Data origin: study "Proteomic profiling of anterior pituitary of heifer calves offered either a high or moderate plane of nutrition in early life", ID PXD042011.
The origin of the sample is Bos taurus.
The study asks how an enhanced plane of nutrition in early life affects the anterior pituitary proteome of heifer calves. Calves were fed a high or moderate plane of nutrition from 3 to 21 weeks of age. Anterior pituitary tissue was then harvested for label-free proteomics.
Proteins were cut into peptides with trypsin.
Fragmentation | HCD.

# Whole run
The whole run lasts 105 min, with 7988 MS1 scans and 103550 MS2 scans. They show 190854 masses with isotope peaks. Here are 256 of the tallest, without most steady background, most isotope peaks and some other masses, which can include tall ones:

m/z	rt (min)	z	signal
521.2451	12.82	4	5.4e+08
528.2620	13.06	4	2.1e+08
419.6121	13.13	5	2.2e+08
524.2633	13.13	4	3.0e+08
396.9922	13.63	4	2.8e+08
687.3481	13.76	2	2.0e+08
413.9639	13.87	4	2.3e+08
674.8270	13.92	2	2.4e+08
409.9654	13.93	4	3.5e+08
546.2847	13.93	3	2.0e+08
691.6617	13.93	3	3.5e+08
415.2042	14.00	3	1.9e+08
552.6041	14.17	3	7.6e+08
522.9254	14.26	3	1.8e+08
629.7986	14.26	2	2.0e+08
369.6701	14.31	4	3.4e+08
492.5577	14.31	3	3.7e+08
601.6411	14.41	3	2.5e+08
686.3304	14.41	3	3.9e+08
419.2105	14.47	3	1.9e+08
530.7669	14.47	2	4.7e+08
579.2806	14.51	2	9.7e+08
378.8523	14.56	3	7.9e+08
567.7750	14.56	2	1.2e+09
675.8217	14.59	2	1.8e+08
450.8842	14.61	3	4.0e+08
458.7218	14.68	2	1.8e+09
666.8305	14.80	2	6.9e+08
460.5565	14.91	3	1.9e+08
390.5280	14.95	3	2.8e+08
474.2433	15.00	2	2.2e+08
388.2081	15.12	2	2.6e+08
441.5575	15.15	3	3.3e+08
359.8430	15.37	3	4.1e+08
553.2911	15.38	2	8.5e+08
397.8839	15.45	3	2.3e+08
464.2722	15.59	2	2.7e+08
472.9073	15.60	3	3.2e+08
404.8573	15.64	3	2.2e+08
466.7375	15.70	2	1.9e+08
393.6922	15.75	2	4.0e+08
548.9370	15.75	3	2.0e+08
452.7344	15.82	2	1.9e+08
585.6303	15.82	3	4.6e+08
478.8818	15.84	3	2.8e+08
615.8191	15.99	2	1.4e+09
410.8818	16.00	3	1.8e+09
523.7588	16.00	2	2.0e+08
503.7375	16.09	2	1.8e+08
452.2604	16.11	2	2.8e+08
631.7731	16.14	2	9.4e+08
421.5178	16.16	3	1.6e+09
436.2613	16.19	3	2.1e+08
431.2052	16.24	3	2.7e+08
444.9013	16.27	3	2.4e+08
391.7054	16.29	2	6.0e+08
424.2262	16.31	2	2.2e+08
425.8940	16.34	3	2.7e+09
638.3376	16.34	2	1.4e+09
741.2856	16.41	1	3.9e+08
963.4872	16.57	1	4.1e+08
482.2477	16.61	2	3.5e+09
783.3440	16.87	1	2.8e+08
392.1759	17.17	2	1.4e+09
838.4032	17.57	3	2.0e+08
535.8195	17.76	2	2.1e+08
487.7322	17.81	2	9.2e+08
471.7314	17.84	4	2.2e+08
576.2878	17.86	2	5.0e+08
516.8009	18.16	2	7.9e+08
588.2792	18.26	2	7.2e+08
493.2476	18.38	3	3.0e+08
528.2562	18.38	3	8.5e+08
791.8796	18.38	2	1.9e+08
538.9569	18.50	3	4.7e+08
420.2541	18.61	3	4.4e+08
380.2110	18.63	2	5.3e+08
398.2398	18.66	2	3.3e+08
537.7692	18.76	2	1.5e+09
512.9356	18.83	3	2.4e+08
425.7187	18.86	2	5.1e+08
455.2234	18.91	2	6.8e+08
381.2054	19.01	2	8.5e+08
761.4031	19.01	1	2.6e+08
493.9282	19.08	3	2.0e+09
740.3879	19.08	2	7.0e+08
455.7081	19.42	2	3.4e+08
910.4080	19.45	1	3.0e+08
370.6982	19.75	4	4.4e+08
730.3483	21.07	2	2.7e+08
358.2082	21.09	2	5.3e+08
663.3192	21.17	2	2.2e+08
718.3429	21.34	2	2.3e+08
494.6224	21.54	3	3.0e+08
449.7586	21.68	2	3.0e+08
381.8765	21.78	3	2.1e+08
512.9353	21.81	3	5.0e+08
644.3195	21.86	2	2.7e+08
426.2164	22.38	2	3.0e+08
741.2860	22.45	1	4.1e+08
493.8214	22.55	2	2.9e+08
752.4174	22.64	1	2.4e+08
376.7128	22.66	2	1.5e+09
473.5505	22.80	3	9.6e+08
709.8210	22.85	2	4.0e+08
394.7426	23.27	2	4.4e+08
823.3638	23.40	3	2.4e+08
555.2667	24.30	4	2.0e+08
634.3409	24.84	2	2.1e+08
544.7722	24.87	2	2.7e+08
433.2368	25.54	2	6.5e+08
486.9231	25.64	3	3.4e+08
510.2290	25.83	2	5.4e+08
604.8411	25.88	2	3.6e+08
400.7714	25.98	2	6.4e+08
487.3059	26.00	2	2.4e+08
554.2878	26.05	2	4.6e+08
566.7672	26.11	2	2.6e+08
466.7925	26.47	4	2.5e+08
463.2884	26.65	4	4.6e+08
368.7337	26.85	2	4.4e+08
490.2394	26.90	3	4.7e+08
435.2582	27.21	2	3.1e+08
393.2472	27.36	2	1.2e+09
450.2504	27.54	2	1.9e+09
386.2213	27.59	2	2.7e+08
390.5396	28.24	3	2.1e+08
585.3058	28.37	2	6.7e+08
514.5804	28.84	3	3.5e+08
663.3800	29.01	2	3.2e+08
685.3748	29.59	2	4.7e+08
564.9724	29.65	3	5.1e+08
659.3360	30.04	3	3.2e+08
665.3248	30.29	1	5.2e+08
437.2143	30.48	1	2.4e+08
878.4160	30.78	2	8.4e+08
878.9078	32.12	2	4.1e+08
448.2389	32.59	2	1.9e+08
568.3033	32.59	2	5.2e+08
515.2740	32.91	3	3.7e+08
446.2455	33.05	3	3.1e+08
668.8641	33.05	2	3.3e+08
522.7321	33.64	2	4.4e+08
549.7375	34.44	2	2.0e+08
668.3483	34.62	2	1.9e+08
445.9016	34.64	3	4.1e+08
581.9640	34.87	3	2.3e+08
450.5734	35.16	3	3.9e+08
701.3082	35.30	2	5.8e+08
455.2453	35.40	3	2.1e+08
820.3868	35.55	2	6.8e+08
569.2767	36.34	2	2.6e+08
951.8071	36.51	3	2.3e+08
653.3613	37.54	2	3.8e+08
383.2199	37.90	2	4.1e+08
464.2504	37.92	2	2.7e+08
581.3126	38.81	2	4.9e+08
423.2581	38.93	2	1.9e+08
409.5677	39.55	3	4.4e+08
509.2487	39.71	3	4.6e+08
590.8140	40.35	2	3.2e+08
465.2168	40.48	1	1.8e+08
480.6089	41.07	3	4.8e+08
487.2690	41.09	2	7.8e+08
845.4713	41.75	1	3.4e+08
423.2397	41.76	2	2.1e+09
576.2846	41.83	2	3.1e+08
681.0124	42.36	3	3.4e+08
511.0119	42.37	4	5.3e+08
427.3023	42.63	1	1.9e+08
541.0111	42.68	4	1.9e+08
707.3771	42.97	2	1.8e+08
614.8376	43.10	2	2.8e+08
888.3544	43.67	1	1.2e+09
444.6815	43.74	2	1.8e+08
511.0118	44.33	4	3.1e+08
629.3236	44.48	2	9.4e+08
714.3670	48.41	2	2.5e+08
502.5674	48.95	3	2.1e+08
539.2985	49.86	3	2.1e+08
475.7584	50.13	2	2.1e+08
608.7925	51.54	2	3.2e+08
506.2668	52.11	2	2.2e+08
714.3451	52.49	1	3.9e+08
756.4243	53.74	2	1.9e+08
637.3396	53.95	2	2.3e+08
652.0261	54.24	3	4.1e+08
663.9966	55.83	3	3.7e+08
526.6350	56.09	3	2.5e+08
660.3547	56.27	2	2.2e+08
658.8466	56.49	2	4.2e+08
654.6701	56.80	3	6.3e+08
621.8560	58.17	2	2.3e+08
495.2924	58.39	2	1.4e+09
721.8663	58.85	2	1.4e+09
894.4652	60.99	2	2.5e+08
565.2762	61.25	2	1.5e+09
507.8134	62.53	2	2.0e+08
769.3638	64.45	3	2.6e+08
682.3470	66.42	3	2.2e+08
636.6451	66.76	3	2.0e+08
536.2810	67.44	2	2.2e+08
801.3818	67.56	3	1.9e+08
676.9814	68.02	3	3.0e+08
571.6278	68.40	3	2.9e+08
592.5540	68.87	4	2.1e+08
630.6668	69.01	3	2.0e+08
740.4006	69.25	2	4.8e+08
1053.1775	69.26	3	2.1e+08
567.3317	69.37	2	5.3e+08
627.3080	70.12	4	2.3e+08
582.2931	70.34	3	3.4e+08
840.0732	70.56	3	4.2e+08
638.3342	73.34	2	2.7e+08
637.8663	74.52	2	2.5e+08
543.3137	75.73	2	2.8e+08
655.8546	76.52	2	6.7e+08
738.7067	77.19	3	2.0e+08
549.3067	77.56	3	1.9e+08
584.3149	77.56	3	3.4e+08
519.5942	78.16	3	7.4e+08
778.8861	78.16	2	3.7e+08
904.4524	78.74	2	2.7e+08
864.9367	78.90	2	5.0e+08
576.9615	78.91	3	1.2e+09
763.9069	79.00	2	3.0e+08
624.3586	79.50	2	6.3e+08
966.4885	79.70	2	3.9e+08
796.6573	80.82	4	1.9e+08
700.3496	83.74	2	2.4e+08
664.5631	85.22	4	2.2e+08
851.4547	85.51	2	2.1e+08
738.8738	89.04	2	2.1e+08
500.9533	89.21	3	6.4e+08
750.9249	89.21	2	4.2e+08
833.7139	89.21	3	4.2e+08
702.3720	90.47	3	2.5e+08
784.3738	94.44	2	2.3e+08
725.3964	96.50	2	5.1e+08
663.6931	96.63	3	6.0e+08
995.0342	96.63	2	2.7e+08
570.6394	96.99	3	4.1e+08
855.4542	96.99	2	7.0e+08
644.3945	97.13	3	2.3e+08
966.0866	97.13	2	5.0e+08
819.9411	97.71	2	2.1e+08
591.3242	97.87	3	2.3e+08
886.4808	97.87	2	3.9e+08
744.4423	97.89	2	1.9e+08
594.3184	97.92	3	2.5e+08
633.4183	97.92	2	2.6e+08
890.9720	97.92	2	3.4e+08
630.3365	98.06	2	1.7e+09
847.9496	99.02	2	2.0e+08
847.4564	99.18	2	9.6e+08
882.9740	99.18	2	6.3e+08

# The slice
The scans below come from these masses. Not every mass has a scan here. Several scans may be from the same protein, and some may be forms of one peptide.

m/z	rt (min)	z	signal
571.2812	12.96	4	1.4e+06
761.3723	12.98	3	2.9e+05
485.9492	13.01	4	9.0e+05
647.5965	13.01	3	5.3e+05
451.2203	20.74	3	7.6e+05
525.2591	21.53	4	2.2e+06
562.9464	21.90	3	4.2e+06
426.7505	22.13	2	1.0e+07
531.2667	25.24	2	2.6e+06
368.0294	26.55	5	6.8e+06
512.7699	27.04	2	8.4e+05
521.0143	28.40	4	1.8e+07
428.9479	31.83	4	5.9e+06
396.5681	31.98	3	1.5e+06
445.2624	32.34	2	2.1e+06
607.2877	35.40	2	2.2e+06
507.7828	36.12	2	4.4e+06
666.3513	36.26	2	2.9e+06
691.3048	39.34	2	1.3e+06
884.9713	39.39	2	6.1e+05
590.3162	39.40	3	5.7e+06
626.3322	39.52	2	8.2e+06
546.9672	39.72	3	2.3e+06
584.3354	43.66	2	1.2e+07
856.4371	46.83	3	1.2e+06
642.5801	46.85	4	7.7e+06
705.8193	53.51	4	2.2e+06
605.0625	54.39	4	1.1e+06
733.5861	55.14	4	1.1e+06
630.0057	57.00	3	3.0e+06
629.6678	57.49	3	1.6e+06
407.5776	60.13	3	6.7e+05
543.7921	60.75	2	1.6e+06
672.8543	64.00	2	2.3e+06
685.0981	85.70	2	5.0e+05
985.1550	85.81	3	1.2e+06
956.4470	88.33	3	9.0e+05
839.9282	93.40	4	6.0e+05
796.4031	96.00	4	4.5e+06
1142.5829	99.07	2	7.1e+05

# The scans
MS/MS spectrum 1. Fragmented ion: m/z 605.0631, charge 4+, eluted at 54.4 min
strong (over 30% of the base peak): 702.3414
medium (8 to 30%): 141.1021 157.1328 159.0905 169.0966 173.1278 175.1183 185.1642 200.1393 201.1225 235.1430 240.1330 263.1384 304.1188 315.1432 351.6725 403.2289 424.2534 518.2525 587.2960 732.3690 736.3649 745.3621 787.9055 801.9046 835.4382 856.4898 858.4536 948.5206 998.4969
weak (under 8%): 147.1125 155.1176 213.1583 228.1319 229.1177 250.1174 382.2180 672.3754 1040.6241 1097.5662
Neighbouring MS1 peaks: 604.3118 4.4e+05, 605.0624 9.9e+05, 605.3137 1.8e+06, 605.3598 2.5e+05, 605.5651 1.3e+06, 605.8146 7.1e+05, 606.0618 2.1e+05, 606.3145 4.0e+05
Match: SRSEQLTDRSEISLLPSDIDR
Confidence in the match: strong, 90%
Identified fragments: 702.3414 y6, 736.3649 b13-H2O++, 175.1183 y1, 801.9046 b14++, 745.3621 b13++, 403.2289 y3, 351.6725 y6++, 201.1225 IS internal, 518.2525 y4, 858.4536 b15++, 173.1278 IS-CO internal, 229.1177 DI internal

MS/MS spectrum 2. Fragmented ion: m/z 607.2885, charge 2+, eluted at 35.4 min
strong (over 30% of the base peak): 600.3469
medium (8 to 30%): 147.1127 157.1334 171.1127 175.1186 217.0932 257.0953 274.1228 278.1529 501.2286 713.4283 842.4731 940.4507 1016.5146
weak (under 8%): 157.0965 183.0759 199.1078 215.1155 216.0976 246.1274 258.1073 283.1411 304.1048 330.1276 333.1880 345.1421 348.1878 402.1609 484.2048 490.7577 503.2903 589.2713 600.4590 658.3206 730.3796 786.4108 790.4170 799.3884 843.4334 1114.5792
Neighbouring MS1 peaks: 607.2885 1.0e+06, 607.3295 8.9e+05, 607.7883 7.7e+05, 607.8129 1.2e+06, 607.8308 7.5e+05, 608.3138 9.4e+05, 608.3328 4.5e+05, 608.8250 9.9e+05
Match: LC(cam)PANFYSNK
Confidence in the match: strong, 90%
Identified fragments: 940.4507 y8, 274.1228 b2, 147.1127 y1, 246.1274 a2, 658.3206 y5, 348.1878 y3
Likely also present: VGSQEIPGITGR, 2+, precursor 607.33. Ions: 157.0965 b2, 175.1186 y1, 333.1880 y3, 501.2286 b5, 503.2903 y5, 600.3469 y6, 713.4283 y7, 842.4731 y8, 1114.5792 y11

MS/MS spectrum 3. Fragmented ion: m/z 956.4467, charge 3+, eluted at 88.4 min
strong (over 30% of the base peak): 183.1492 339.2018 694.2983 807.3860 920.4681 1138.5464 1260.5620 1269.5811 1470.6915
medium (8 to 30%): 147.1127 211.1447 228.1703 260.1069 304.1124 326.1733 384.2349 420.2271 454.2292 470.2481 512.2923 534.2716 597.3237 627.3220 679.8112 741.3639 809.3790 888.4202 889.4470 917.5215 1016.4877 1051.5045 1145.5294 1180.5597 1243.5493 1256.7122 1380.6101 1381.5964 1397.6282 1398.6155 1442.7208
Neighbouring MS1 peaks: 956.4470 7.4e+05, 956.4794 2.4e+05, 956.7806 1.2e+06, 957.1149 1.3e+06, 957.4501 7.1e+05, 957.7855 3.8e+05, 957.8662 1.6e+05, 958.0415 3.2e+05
Match: RNLQDNFQEDPIQMSMIIC(cam)NC(cam)LK
Confidence in the match: very strong, 99%
Identified fragments: 1260.5620 b10, 807.3860 y6, 694.2983 y5, 920.4681 y7, 1138.5464 y9, 339.2018 PIQ internal, 183.1492 PI-CO internal, 1269.5811 y10, 1470.6915 b12, 1051.5045 y8, 534.2716 y4, 741.3639 b6, 1145.5294 b9, 627.3220 b5, 1397.6282 y11, 420.2271 y3, 211.1447 PI internal, 888.4202 b7, 512.2923 b4, 147.1127 y1, 1016.4877 b8, 1243.5493 b10-NH3, 1380.6101 y11-NH3, 260.1069 QM internal, 326.1733 DPI internal, 384.2349 b3, 454.2292 DPIQ internal

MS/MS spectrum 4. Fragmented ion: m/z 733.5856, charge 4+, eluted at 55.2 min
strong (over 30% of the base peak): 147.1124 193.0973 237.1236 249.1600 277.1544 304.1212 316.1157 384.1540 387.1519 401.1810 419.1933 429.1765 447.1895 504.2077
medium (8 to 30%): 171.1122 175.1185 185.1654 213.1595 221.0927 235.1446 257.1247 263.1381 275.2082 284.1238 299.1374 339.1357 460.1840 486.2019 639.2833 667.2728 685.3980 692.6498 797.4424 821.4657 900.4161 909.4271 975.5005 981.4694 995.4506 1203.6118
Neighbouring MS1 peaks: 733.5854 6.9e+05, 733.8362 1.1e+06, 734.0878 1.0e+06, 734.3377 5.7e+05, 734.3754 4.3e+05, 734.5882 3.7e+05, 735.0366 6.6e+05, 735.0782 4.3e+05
Match: (pyro)-QATYGYYLGNPTEFQDTSDHHTFKK
Confidence in the match: strong, 90%
Identified fragments: 504.2077 b5, 384.1540 YGY internal, 419.1933 a4, 447.1895 b4, 147.1124 y1, 429.1765 b4-H2O, 797.4424 y6, 486.2019 b5-H2O, 667.2728 b6, 909.4271 y15++, 284.1238 b3, 900.4161 y15-H2O++, 275.2082 y2

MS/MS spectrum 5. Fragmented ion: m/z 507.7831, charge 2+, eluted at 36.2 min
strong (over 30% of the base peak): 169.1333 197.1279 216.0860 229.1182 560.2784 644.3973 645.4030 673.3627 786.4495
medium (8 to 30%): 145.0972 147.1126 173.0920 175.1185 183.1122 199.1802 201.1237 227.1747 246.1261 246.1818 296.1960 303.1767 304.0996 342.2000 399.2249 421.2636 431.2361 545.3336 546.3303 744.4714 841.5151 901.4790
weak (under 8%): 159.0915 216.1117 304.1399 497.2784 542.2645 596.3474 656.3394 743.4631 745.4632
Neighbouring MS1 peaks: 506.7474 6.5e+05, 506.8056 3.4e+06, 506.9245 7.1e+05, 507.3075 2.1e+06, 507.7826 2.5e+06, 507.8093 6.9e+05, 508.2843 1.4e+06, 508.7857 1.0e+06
Match: LDILEQQR
Confidence in the match: very strong, 99%
Identified fragments: 673.3627 y5, 560.2784 y4, 786.4495 y6, 229.1182 b2, 901.4790 y7, 201.1237 a2, 431.2361 y3, 199.1802 IL-CO internal, 175.1185 y1, 342.2000 b3, 303.1767 y2, 227.1747 IL internal, 542.2645 y4-H2O, 656.3394 y5-NH3

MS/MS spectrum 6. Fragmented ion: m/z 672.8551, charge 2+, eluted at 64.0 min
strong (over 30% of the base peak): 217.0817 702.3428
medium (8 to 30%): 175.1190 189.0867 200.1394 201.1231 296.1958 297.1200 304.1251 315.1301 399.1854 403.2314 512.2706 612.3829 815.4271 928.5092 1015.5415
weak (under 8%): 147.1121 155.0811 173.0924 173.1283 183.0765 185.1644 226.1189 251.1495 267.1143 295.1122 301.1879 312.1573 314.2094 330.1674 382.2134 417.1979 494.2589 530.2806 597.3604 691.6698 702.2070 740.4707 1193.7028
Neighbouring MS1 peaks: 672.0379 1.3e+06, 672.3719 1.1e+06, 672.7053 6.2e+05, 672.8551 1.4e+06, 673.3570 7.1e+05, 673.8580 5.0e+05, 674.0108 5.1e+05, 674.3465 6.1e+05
Relative to scan 1, this peptide measures about 1072.53 Da lighter. Recurring here: that scan's y1, y3 and y6.
Match: SEISLLPSDIDR
Confidence in the match: very strong, 99%
Identified fragments: 702.3428 y6, 217.0817 b2, 815.4271 y7, 1015.5415 y9, 175.1190 y1, 399.1854 b4-H2O, 189.0867 a2, 201.1231 IS internal, 928.5092 y8, 296.1958 ISL-H2O internal, 512.2706 b5-H2O, 403.2314 y3, 417.1979 b4, 530.2806 b5, 330.1674 b3, 312.1573 b3-H2O, 173.1283 IS-CO internal, 314.2094 ISL internal

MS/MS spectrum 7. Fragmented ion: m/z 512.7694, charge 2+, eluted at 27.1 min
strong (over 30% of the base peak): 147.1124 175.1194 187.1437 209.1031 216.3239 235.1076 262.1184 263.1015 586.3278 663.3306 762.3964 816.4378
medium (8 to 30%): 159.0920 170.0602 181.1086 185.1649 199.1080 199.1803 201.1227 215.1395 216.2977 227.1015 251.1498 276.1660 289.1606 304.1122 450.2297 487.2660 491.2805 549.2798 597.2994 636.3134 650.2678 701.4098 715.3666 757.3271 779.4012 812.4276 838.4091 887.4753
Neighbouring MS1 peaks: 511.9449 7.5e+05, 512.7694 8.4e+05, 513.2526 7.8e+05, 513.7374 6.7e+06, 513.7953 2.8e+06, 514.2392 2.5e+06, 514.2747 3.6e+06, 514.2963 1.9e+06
Match: HADWVLQR
Confidence in the match: very strong, 99%
Identified fragments: 175.1194 y1, 209.1031 b2, 816.4378 y6, 159.0920 W immonium, 887.4753 y7, 181.1086 a2, 701.4098 y5

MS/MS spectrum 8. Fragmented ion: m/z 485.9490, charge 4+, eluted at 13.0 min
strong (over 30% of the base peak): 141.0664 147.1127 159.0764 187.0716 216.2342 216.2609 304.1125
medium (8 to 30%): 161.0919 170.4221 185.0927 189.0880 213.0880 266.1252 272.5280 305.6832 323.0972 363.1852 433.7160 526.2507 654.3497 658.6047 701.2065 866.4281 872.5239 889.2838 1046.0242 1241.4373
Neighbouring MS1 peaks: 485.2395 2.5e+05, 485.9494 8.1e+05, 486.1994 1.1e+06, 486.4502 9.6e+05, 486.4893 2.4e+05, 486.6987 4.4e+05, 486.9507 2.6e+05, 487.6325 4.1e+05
Match: GETSC(cam)HQC(cam)DPDKYSEK
Confidence in the match: strong, 90%
Identified fragments: 159.0764 a2, 187.0716 b2, 147.1127 y1, 433.7160 y7++, 526.2507 y4, 866.4281 y7, 363.1852 y3, 654.3497 y5

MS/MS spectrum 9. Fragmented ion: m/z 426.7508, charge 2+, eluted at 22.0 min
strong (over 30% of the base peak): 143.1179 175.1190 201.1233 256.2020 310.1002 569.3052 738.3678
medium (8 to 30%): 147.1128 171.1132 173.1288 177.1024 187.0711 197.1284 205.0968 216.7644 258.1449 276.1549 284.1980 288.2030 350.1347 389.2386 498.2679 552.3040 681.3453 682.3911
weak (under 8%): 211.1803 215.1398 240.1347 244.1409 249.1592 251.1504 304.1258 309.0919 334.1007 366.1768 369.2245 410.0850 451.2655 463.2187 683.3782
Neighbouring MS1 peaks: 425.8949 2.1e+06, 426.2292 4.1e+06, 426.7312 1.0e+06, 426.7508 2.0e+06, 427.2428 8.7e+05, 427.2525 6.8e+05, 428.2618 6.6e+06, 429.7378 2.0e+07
Match: not identified

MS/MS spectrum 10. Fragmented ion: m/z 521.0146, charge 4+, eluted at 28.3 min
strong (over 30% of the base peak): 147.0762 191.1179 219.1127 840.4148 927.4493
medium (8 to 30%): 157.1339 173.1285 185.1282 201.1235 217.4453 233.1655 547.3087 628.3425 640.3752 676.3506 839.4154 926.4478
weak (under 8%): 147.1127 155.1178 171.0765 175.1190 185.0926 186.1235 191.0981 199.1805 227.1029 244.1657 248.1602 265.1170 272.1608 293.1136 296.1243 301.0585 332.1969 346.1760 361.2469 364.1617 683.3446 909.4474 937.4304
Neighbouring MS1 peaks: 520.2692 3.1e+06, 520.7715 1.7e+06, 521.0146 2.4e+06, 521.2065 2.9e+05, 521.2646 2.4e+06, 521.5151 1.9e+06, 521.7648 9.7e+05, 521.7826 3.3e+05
Match: AFLASPEHMNRPINGNGKQ
Confidence in the match: weak, 60%
Runners-up: other, weak, 40%
Identified fragments: 191.1179 a2, 147.0762 y1, 219.1127 b2, 332.1969 b3, 272.1608 LAS internal, 364.1617 PEH internal, 683.3446 y12++

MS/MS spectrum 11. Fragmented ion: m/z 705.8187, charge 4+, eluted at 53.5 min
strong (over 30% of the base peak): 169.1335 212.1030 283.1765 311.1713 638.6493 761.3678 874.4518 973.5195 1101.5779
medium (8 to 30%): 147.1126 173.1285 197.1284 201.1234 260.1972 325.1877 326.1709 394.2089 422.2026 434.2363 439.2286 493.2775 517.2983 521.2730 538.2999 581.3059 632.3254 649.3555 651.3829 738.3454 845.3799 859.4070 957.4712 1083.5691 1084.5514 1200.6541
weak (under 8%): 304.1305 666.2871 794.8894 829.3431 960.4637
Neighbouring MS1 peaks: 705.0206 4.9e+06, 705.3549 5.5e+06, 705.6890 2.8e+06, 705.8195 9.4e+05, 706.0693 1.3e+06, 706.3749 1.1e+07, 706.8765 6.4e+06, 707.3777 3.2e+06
Match: QATYGYYLGNPTEFQDTSDHHTFK
Confidence in the match: weak, 60%
Runners-up: other, weak, 40%
Identified fragments: 326.1709 y5-H2O++, 147.1126 y1, 845.3799 y14++, 829.3431 b7-H2O, 666.2871 b6-H2O, 960.4637 b8
Likely also present: GGPVQVLEDQELK, 2+, precursor 706.37. Ions: 212.1030 b3, 260.1972 y2, 311.1713 b4, 439.2286 b5, 517.2983 y4, 538.2999 b6, 632.3254 y5, 651.3829 b7, 761.3678 y6, 874.4518 y7, 973.5195 y8, 1101.5779 y9, 1200.6541 y10

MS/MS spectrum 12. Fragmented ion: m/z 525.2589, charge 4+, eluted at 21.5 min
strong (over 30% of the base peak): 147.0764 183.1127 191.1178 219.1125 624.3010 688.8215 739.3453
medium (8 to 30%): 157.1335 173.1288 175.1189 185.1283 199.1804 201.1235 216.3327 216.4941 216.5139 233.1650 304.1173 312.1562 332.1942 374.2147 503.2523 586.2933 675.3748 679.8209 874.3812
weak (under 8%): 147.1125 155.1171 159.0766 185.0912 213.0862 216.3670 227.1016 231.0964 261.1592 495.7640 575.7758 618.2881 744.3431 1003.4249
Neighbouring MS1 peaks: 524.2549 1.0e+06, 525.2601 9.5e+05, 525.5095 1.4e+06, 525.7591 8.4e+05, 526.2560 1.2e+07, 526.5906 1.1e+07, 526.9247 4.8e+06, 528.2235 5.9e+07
Match: AFLASPEHM(ox)NRPIN(deam)GNGKQ
Confidence in the match: very weak, 25%
Runners-up: AFLASPEHMNRP(ox)IN(deam)GNGKQ, very weak, 15%; AFLASP(ox)EHMNRPIN(deam)GNGKQ, very weak, 15%; other, weak, 45%
These differ only in where the modification sits.
Identified fragments under the best match: 191.1178 a2, 147.0764 y1, 219.1125 b2, 332.1942 b3, 503.2523 y5, 618.2881 y6

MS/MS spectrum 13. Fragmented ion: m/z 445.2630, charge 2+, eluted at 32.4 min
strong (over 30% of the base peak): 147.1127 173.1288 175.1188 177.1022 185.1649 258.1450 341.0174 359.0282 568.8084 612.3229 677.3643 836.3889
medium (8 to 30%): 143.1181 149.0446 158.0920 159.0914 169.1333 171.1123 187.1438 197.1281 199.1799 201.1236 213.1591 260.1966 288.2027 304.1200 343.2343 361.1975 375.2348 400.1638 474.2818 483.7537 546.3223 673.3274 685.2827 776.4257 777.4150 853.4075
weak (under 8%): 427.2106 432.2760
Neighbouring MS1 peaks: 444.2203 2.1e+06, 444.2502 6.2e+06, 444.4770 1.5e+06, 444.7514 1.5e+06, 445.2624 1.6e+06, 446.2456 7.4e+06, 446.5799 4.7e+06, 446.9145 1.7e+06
Match: LVMNATLK
Confidence in the match: very strong, 99%
Identified fragments: 612.3229 b6-H2O, 185.1649 a2, 677.3643 y6, 147.1127 y1, 213.1591 b2, 776.4257 y7, 546.3223 y5, 260.1966 y2, 343.2343 y3-H2O, 432.2760 y4

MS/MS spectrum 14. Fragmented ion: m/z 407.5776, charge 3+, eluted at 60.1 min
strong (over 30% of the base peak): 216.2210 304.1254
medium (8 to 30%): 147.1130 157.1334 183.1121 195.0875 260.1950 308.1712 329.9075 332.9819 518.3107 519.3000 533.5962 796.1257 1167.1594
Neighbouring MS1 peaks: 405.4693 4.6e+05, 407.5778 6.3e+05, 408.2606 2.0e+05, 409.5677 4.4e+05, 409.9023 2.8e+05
Match: GHIPLALC(cam)VLK
Confidence in the match: very strong, 99%
Identified fragments: 308.1712 b3, 519.3000 y4, 518.3107 b5, 195.0875 b2, 147.1130 y1, 260.1950 y2

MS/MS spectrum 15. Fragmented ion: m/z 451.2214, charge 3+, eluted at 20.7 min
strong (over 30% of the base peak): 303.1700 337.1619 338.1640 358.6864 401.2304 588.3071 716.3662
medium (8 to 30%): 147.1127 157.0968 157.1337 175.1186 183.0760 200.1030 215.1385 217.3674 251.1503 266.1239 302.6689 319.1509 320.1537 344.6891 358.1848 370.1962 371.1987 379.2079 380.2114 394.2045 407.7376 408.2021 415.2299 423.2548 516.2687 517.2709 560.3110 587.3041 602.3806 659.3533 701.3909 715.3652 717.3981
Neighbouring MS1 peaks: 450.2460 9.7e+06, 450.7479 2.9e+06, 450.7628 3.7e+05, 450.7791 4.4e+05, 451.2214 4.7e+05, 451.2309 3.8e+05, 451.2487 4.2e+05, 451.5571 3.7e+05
Match: not identified

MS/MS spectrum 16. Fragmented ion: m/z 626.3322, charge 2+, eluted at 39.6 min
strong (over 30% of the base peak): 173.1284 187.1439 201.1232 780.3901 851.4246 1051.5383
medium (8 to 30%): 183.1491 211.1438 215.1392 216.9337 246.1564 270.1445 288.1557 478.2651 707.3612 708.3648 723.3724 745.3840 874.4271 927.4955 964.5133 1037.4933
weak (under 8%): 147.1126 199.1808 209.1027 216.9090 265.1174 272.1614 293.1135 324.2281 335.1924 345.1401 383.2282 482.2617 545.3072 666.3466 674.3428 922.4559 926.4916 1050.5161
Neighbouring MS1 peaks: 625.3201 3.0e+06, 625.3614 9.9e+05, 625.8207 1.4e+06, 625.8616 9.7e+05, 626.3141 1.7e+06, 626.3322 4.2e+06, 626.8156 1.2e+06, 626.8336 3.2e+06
Match: TVSLAGGPSFTSK
Confidence in the match: very strong, 99%
Identified fragments: 173.1284 a2, 201.1232 b2, 780.3901 y8, 1051.5383 y11, 851.4246 y9, 270.1445 b3-H2O, 288.1557 b3, 723.3724 y7, 964.5133 y10, 147.1126 y1, 666.3466 y6, 383.2282 b4-H2O, 335.1924 y3, 272.1614 SLA internal, 482.2617 y4

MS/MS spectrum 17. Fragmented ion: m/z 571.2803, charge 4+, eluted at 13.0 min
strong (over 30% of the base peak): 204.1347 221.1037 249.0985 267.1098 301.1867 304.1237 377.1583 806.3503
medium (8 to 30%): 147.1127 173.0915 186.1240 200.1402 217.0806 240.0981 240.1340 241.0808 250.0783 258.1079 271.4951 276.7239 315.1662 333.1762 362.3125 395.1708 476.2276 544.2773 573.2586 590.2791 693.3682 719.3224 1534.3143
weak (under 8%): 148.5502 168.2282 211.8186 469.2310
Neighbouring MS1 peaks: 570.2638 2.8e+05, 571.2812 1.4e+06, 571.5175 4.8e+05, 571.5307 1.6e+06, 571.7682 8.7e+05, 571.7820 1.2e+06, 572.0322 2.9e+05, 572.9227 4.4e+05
Match: EHQVVVRNEEQKSEQEEGK
Confidence in the match: strong, 90%
Identified fragments: 249.0985 b2-H2O, 204.1347 y2, 267.1098 b2, 806.3503 y7, 377.1583 b3-H2O, 476.2276 b4-H2O, 186.1240 y2-H2O, 147.1127 y1, 590.2791 y5, 315.1662 y3-H2O, 395.1708 b3, 719.3224 y6, 333.1762 y3, 258.1079 EQ internal, 217.0806 SE internal, 240.0981 EQ-H2O internal, 573.2586 y5-NH3

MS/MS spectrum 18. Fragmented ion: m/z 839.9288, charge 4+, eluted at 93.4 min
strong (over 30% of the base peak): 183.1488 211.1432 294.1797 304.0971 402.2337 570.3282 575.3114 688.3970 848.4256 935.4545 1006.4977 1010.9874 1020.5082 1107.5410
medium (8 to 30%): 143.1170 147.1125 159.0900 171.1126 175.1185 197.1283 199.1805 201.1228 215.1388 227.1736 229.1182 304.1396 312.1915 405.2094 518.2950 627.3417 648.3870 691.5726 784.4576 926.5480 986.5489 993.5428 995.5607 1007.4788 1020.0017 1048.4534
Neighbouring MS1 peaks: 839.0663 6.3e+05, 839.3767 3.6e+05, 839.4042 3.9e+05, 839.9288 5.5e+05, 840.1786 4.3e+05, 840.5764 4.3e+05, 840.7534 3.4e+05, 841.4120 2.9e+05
Match: VFRVPVLDHWWQTETGSPITASC(cam)IGLGNSK via the M+1 peak
Confidence in the match: strong, 90%
Identified fragments: 575.3114 y6, 935.4545 y9, 1107.5410 y11, 1020.5082 b17++ iso1, 1006.4977 y10, 294.1797 PIT-H2O internal, 1010.9874 b17-H2O++, 848.4256 y8, 688.3970 y7, 405.2094 y4, 1020.0017 b17++, 147.1125 y1, 159.0900 W immonium, 312.1915 PIT internal, 518.2950 y5, 926.5480 b8

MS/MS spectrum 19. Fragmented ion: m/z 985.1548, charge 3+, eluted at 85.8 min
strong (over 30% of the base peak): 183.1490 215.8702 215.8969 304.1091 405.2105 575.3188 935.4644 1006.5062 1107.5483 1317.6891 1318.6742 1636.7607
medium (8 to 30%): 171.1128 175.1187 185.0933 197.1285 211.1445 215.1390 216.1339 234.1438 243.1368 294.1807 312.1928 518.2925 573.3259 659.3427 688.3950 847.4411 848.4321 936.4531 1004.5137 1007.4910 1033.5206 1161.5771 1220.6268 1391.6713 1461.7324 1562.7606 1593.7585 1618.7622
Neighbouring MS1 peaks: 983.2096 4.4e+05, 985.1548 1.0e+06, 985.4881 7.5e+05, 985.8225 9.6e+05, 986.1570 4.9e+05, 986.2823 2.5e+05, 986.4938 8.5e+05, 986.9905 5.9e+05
Match: VPVLDHWWQTETGSPITASC(cam)IGLGNSK
Confidence in the match: very strong, 99%
Identified fragments: 1317.6891 y13, 1107.5483 y11, 935.4644 y9, 575.3188 y6, 183.1490 PI-CO internal, 1006.5062 y10, 405.2105 y4, 1636.7607 b14, 848.4321 y8, 1161.5771 b9, 294.1807 PIT-H2O internal, 1461.7324 y15, 1618.7622 b14-H2O, 1391.6713 b11, 847.4411 b7, 688.3950 y7, 312.1928 PIT internal, 211.1445 PI internal, 197.1285 b2, 234.1438 y2, 659.3427 y13++, 518.2925 y5, 215.1390 IT internal, 1033.5206 b8, 185.0933 SP internal, 1562.7606 y16, 171.1128 IG internal, 1220.6268 y12, 216.1339 y2-H2O

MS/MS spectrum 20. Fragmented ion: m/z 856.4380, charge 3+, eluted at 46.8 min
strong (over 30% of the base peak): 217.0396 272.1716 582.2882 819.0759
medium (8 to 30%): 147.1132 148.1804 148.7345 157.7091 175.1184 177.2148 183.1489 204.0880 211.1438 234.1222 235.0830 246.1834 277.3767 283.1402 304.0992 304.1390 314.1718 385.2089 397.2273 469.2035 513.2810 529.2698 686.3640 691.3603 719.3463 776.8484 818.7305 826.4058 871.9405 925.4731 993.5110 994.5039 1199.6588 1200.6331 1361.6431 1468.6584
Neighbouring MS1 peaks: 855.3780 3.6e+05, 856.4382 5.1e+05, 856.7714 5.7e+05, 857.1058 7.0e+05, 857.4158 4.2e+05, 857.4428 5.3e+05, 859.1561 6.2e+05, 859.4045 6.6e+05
Match: IPGQADHPSFRPLPVEPAEQEPR
Confidence in the match: strong, 90%
Identified fragments: 272.1716 y2, 582.2882 b6, 826.4058 y7, 719.3463 b7, 469.2035 PGQAD internal, 529.2698 y4, 211.1438 b2, 283.1402 PGQ internal, 175.1184 y1, 993.5110 y17++, 183.1489 a2

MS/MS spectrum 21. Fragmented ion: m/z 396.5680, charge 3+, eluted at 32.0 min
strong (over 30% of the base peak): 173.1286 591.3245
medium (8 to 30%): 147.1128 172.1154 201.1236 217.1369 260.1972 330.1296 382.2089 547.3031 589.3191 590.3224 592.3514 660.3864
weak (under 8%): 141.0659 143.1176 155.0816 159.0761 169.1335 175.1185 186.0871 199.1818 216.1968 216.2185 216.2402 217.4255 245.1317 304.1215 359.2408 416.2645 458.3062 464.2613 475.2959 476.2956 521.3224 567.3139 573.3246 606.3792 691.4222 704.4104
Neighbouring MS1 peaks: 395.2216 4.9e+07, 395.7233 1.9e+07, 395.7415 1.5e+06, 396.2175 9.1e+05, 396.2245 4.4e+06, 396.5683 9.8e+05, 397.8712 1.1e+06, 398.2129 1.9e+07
Match: QTIGPVAAFRK
Confidence in the match: strong, 90%
Identified fragments: 592.3514 y5, 147.1128 y1, 382.2089 b4-H2O, 521.3224 y4, 691.4222 y6

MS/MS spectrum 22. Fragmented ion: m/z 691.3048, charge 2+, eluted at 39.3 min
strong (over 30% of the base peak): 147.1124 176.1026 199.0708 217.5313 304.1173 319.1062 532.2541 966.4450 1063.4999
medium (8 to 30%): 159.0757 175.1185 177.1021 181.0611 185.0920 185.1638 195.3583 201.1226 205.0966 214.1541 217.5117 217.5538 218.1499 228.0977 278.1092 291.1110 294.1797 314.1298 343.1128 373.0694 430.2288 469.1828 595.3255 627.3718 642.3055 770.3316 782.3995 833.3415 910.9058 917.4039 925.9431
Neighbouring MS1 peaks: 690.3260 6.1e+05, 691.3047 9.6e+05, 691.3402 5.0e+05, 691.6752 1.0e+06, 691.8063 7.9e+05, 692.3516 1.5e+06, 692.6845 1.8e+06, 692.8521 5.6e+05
Match: TGC(cam)PPC(cam)NPGFFK
Confidence in the match: very strong, 99%
Identified fragments: 1063.4999 y9, 532.2541 y9++, 319.1062 b3, 966.4450 y8, 147.1124 y1, 159.0757 b2, 595.3255 y5, 291.1110 a3, 294.1797 y2, 469.1828 PPC(cam)N internal

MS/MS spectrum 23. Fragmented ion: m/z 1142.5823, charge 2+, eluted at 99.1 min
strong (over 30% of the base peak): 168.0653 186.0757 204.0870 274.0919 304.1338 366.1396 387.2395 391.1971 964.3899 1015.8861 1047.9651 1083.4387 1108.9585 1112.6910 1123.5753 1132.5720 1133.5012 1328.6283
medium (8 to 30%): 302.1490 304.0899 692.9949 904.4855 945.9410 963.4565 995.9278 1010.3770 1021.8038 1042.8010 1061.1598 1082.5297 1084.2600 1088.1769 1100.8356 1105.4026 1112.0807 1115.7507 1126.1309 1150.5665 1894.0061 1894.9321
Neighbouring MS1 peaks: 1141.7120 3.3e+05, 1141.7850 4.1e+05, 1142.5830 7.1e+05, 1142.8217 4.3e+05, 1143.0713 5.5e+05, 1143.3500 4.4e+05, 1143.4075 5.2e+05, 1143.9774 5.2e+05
Match: NYLPAINGIVFLVDC(cam)ADHPR
Confidence in the match: weak, 60%
Runners-up: other, weak, 40%
Identified fragments: 391.1971 b3, 1328.6283 y11

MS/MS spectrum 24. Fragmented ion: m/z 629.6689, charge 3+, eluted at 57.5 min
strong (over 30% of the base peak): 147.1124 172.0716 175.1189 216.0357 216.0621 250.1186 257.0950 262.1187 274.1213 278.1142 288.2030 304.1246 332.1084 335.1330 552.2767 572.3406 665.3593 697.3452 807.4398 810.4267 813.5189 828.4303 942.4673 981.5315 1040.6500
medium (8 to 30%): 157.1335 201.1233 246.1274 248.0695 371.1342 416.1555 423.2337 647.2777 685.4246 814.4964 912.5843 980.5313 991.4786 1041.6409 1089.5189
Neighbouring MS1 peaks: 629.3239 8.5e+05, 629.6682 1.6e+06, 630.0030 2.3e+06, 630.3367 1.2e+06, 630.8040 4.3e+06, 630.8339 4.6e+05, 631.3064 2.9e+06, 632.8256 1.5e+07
Match: IC(cam)SEDLEGAVKLPASGLK
Confidence in the match: strong, 90%
Identified fragments: 572.3406 y6, 274.1213 b2, 1040.6500 y11, 807.4398 y16++, 147.1124 y1, 332.1084 SED internal, 813.5189 y8, 685.4246 y7, 246.1274 a2, 912.5843 y9

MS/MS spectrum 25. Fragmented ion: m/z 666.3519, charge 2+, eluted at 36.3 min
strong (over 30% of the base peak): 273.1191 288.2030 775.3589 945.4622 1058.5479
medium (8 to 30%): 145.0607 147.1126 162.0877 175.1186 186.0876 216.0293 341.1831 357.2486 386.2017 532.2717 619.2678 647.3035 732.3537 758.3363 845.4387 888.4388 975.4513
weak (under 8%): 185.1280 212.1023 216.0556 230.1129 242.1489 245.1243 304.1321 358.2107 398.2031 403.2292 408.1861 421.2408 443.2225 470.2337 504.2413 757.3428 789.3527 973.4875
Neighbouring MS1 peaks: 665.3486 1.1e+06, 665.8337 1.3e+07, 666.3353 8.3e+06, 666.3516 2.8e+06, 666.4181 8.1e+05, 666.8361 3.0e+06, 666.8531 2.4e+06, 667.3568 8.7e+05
Match: RTPDGFDSVPLK
Confidence in the match: strong, 90%
Identified fragments: 357.2486 y3, 845.4387 y8-NH3, 975.4513 b9, 147.1126 y1, 403.2292 y7++, 789.3527 b7, 470.2337 b4
Likely also present: SGQLGLQDEDLR, 2+, precursor 665.83. Ions: 145.0607 b2, 175.1186 y1, 273.1191 b3, 288.2030 y2, 386.2017 b4, 443.2225 b5, 532.2717 y4, 775.3589 y6, 888.4388 y7, 945.4622 y8, 1058.5479 y9

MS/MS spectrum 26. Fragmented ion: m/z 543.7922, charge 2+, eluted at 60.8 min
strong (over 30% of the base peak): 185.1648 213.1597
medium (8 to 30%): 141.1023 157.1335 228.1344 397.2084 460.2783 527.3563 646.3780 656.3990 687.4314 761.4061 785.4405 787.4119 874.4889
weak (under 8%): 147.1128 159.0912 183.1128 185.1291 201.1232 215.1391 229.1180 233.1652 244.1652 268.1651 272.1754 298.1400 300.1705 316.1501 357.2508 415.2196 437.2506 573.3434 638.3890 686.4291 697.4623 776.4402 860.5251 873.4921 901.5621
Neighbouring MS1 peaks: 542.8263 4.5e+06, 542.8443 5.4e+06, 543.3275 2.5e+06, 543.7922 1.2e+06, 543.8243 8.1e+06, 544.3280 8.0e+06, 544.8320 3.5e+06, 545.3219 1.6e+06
Match: DVSELPKGNK
Confidence in the match: weak, 45%
Runners-up: TVDVTPETPK, very weak, 15%; other, weak, 40%
The evidence is split between these peptides.
Identified fragments under the best match: 656.3990 y6, 785.4405 y7, 147.1128 y1

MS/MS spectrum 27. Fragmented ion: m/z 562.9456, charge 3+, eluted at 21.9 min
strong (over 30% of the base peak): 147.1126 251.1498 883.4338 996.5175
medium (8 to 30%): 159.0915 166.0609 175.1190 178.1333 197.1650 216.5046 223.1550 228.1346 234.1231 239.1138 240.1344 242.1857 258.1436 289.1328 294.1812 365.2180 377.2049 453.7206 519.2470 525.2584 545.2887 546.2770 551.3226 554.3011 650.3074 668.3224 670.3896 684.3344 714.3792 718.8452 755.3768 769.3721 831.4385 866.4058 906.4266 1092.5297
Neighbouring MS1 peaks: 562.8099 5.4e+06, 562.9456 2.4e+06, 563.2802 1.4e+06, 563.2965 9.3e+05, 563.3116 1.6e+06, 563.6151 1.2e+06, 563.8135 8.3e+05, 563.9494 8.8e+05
Match: LHTGWSVHTYQTEK
Confidence in the match: very strong, 99%
Identified fragments: 251.1498 b2, 147.1126 y1, 769.3721 y6, 668.3224 y5, 223.1550 a2, 159.0915 W immonium, 906.4266 y7, 718.8452 y12++, 377.2049 y3, 258.1436 y2-H2O, 239.1138 HT internal, 650.3074 y5-H2O, 1092.5297 y9, 453.7206 y7++
Likely also present: KIQASTMAFK, 2+, precursor 562.81. Ions: 242.1857 b2, 294.1812 y2, 365.2180 y3, 684.3344 y6, 755.3768 y7, 831.4385 b8, 883.4338 y8, 996.5175 y9

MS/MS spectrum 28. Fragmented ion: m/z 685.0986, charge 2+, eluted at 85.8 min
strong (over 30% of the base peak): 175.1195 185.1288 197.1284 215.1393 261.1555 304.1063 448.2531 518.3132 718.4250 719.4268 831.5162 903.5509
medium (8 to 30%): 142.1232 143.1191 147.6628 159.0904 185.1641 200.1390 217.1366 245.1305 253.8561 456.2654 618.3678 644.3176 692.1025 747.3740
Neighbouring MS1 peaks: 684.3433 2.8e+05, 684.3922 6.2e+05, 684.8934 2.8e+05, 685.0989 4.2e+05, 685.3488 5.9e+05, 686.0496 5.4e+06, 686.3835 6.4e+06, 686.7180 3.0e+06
Match: no peptide assigned

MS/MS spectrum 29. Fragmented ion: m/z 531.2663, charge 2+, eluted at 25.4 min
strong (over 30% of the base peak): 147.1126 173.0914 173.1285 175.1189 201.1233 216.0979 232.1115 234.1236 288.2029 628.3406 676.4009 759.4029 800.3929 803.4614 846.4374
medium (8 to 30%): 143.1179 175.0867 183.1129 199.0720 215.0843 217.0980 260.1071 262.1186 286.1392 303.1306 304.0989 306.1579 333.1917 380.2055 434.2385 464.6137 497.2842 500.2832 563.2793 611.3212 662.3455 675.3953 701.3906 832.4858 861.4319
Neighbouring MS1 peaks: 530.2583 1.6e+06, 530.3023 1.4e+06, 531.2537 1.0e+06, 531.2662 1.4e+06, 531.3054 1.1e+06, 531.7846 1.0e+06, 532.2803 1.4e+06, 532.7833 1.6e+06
Match: TNSPVETWK
Confidence in the match: very strong, 99%
Identified fragments: 216.0979 b2, 759.4029 y6, 846.4374 y7, 147.1126 y1, 380.2055 y6++, 563.2793 y4, 333.1917 y2, 662.3455 y5, 199.0720 b2-NH3, 303.1306 b3, 434.2385 y3

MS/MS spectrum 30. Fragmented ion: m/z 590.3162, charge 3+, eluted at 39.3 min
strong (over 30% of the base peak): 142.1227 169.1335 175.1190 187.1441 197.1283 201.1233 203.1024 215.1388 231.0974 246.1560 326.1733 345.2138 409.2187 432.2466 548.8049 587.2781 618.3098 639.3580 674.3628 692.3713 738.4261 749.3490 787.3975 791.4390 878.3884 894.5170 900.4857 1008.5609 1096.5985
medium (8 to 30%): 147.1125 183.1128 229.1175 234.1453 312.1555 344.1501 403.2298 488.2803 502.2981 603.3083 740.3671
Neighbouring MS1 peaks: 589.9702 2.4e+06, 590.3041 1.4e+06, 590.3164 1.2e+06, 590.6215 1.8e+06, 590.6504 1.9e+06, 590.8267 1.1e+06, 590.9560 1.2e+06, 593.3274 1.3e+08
Match: LTEVTEPVLTVHSESK
Confidence in the match: strong, 90%
Identified fragments: 1096.5985 y10, 197.1283 b2-H2O, 187.1441 a2, 215.1388 b2, 900.4857 y8, 548.8049 y10++, 787.3975 y7, 326.1733 b3-H2O, 587.2781 y5, 234.1453 y2, 147.1125 y1

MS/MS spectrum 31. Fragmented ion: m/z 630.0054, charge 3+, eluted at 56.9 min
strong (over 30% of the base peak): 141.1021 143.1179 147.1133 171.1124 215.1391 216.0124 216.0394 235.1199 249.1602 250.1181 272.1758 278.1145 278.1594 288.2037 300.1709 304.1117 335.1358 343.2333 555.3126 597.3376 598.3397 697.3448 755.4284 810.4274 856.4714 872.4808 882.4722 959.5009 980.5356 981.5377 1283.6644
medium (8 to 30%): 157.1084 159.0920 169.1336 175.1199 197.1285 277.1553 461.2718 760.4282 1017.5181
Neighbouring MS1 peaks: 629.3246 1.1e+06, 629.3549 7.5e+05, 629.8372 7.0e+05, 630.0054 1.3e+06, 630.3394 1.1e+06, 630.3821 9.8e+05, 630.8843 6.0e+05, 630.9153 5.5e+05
Match: VAVPHTPGLC(cam)TSLPDPVK
Confidence in the match: strong, 90%
Identified fragments: 343.2333 y3, 171.1124 b2, 555.3126 y5, 143.1179 a2, 147.1133 y1, 856.4714 y8, 755.4284 y7, 278.1594 y5++, 1283.6644 y12
Likely also present: NYGLLSC(cam)FRK, 2+, precursor 629.32. Ions: 278.1145 b2, 335.1358 b3, 697.3448 y5, 810.4274 y6, 980.5356 y8

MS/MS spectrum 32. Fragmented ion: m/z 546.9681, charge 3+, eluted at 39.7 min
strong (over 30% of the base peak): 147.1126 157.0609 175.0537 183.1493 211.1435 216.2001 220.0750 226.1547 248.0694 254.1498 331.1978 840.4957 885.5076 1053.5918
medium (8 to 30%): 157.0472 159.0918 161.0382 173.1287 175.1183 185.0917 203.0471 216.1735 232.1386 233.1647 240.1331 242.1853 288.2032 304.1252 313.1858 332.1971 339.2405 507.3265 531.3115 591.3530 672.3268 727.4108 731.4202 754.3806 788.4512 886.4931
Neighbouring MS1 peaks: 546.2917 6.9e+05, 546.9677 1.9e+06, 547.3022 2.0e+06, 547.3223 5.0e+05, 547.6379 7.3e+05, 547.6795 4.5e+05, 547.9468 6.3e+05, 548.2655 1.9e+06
Match: C(cam)SPLKPAPGSLSLPSK
Confidence in the match: very strong, 99%
Identified fragments: 220.0750 a2, 331.1978 y3, 1053.5918 y11, 226.1547 KP internal, 248.0694 b2, 183.1493 PL-CO internal, 211.1435 PL internal, 147.1126 y1, 885.5076 y9, 339.2405 PLK internal, 788.4512 y8, 507.3265 PLKPA internal, 531.3115 y5, 242.1853 LK internal, 313.1858 y3-H2O, 731.4202 y7, 185.0917 SP internal, 754.3806 b7, 591.3530 y12++

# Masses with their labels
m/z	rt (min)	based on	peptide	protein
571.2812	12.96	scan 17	EHQVVVRNEEQKSEQEEGK	PNN
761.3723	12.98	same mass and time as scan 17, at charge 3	EHQVVVRNEEQKSEQEEGK	PNN
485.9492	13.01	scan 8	GETSC(cam)HQC(cam)DPDKYSEK	ELAPOR1
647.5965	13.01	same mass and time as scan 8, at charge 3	GETSC(cam)HQC(cam)DPDKYSEK	ELAPOR1
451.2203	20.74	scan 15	unknown	-
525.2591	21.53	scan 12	AFLASPEHM(ox)NRPIN(deam)GNGKQ (only a guess)	GSTP1, if the peptide is right
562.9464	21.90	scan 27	LHTGWSVHTYQTEK	RPH3AL
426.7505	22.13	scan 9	unknown	-
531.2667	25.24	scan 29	TNSPVETWK	ELAPOR1
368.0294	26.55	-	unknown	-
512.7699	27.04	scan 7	HADWVLQR	TGFBRAP1
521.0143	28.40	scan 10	AFLASPEHMNRPINGNGKQ (uncertain)	GSTP1, if the peptide is right
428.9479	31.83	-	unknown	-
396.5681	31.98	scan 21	QTIGPVAAFRK	ACSS3
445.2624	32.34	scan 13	LVMNATLK	ELAPOR1
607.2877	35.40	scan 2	LC(cam)PANFYSNK	ELAPOR1
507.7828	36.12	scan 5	LDILEQQR	RPH3AL
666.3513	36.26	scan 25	RTPDGFDSVPLK	ELAPOR1
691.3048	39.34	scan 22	TGC(cam)PPC(cam)NPGFFK	ELAPOR1
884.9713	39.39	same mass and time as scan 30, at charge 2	LTEVTEPVLTVHSESK	PNN
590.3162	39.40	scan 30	LTEVTEPVLTVHSESK	PNN
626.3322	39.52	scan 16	TVSLAGGPSFTSK	ELAPOR1
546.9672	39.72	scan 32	C(cam)SPLKPAPGSLSLPSK	ELAPOR1
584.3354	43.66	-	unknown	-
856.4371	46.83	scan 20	IPGQADHPSFRPLPVEPAEQEPR	RPH3AL
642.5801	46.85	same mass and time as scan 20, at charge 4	IPGQADHPSFRPLPVEPAEQEPR	RPH3AL
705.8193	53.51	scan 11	QATYGYYLGNPTEFQDTSDHHTFK (uncertain)	RCN1, if the peptide is right
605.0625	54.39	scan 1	SRSEQLTDRSEISLLPSDIDR	GPD2
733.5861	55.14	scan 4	(pyro)-QATYGYYLGNPTEFQDTSDHHTFKK	RCN1
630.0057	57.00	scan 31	VAVPHTPGLC(cam)TSLPDPVK	ELAPOR1
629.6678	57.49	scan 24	IC(cam)SEDLEGAVKLPASGLK	ELAPOR1
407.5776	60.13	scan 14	GHIPLALC(cam)VLK	ACSS3
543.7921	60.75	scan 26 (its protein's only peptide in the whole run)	DVSELPKGNK (only a guess)	KMT2A, if the peptide is right (rests on one peptide)
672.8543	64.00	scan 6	SEISLLPSDIDR	GPD2
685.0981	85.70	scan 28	unknown	-
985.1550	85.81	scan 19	VPVLDHWWQTETGSPITASC(cam)IGLGNSK	ACSS3
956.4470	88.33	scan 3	RNLQDNFQEDPIQMSMIIC(cam)NC(cam)LK	STAT1
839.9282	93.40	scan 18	VFRVPVLDHWWQTETGSPITASC(cam)IGLGNSK via the M+1 peak	ACSS3
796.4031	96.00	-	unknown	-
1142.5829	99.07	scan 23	NYLPAINGIVFLVDC(cam)ADHPR (uncertain)	SAR1A, if the peptide is right

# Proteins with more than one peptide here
- Scans 1 and 6: 2 peptides of Glycerol-3-phosphate dehydrogenase, mitochondrial (GPD2, A6QLU1). These scans cover residues 607-627 of its 727 residues.
- Scans 2, 8, 13, 16, 22, 24, 25, 29, 31 and 32: 10 peptides of Endosome-lysosome associated apoptosis and autophagy regulator 1 (ELAPOR1, A0AAA9SZ40). These scans cover residues 70-87, 294-319, 359-388, 514-522, 672-684, 813-828, 937-944 and 985-996 of its 1006 residues.
- Scans 5, 20 and 27: 3 peptides of Rab effector Noc2 (RPH3AL, Q58D79). These scans cover residues 27-40, 65-72 and 168-190 of its 292 residues.
- Scans 14, 18, 19 and 21: 4 peptides of Acyl-CoA synthetase short-chain family member 3, mitochondrial (ACSS3, A7MB45). These scans cover residues 438-467, 594-604 and 624-634 of its 686 residues.
- Scans 17 and 30: 2 peptides of Pinin (PNN, Q3SYT5). These scans cover residues 294-312 and 542-557 of its 721 residues.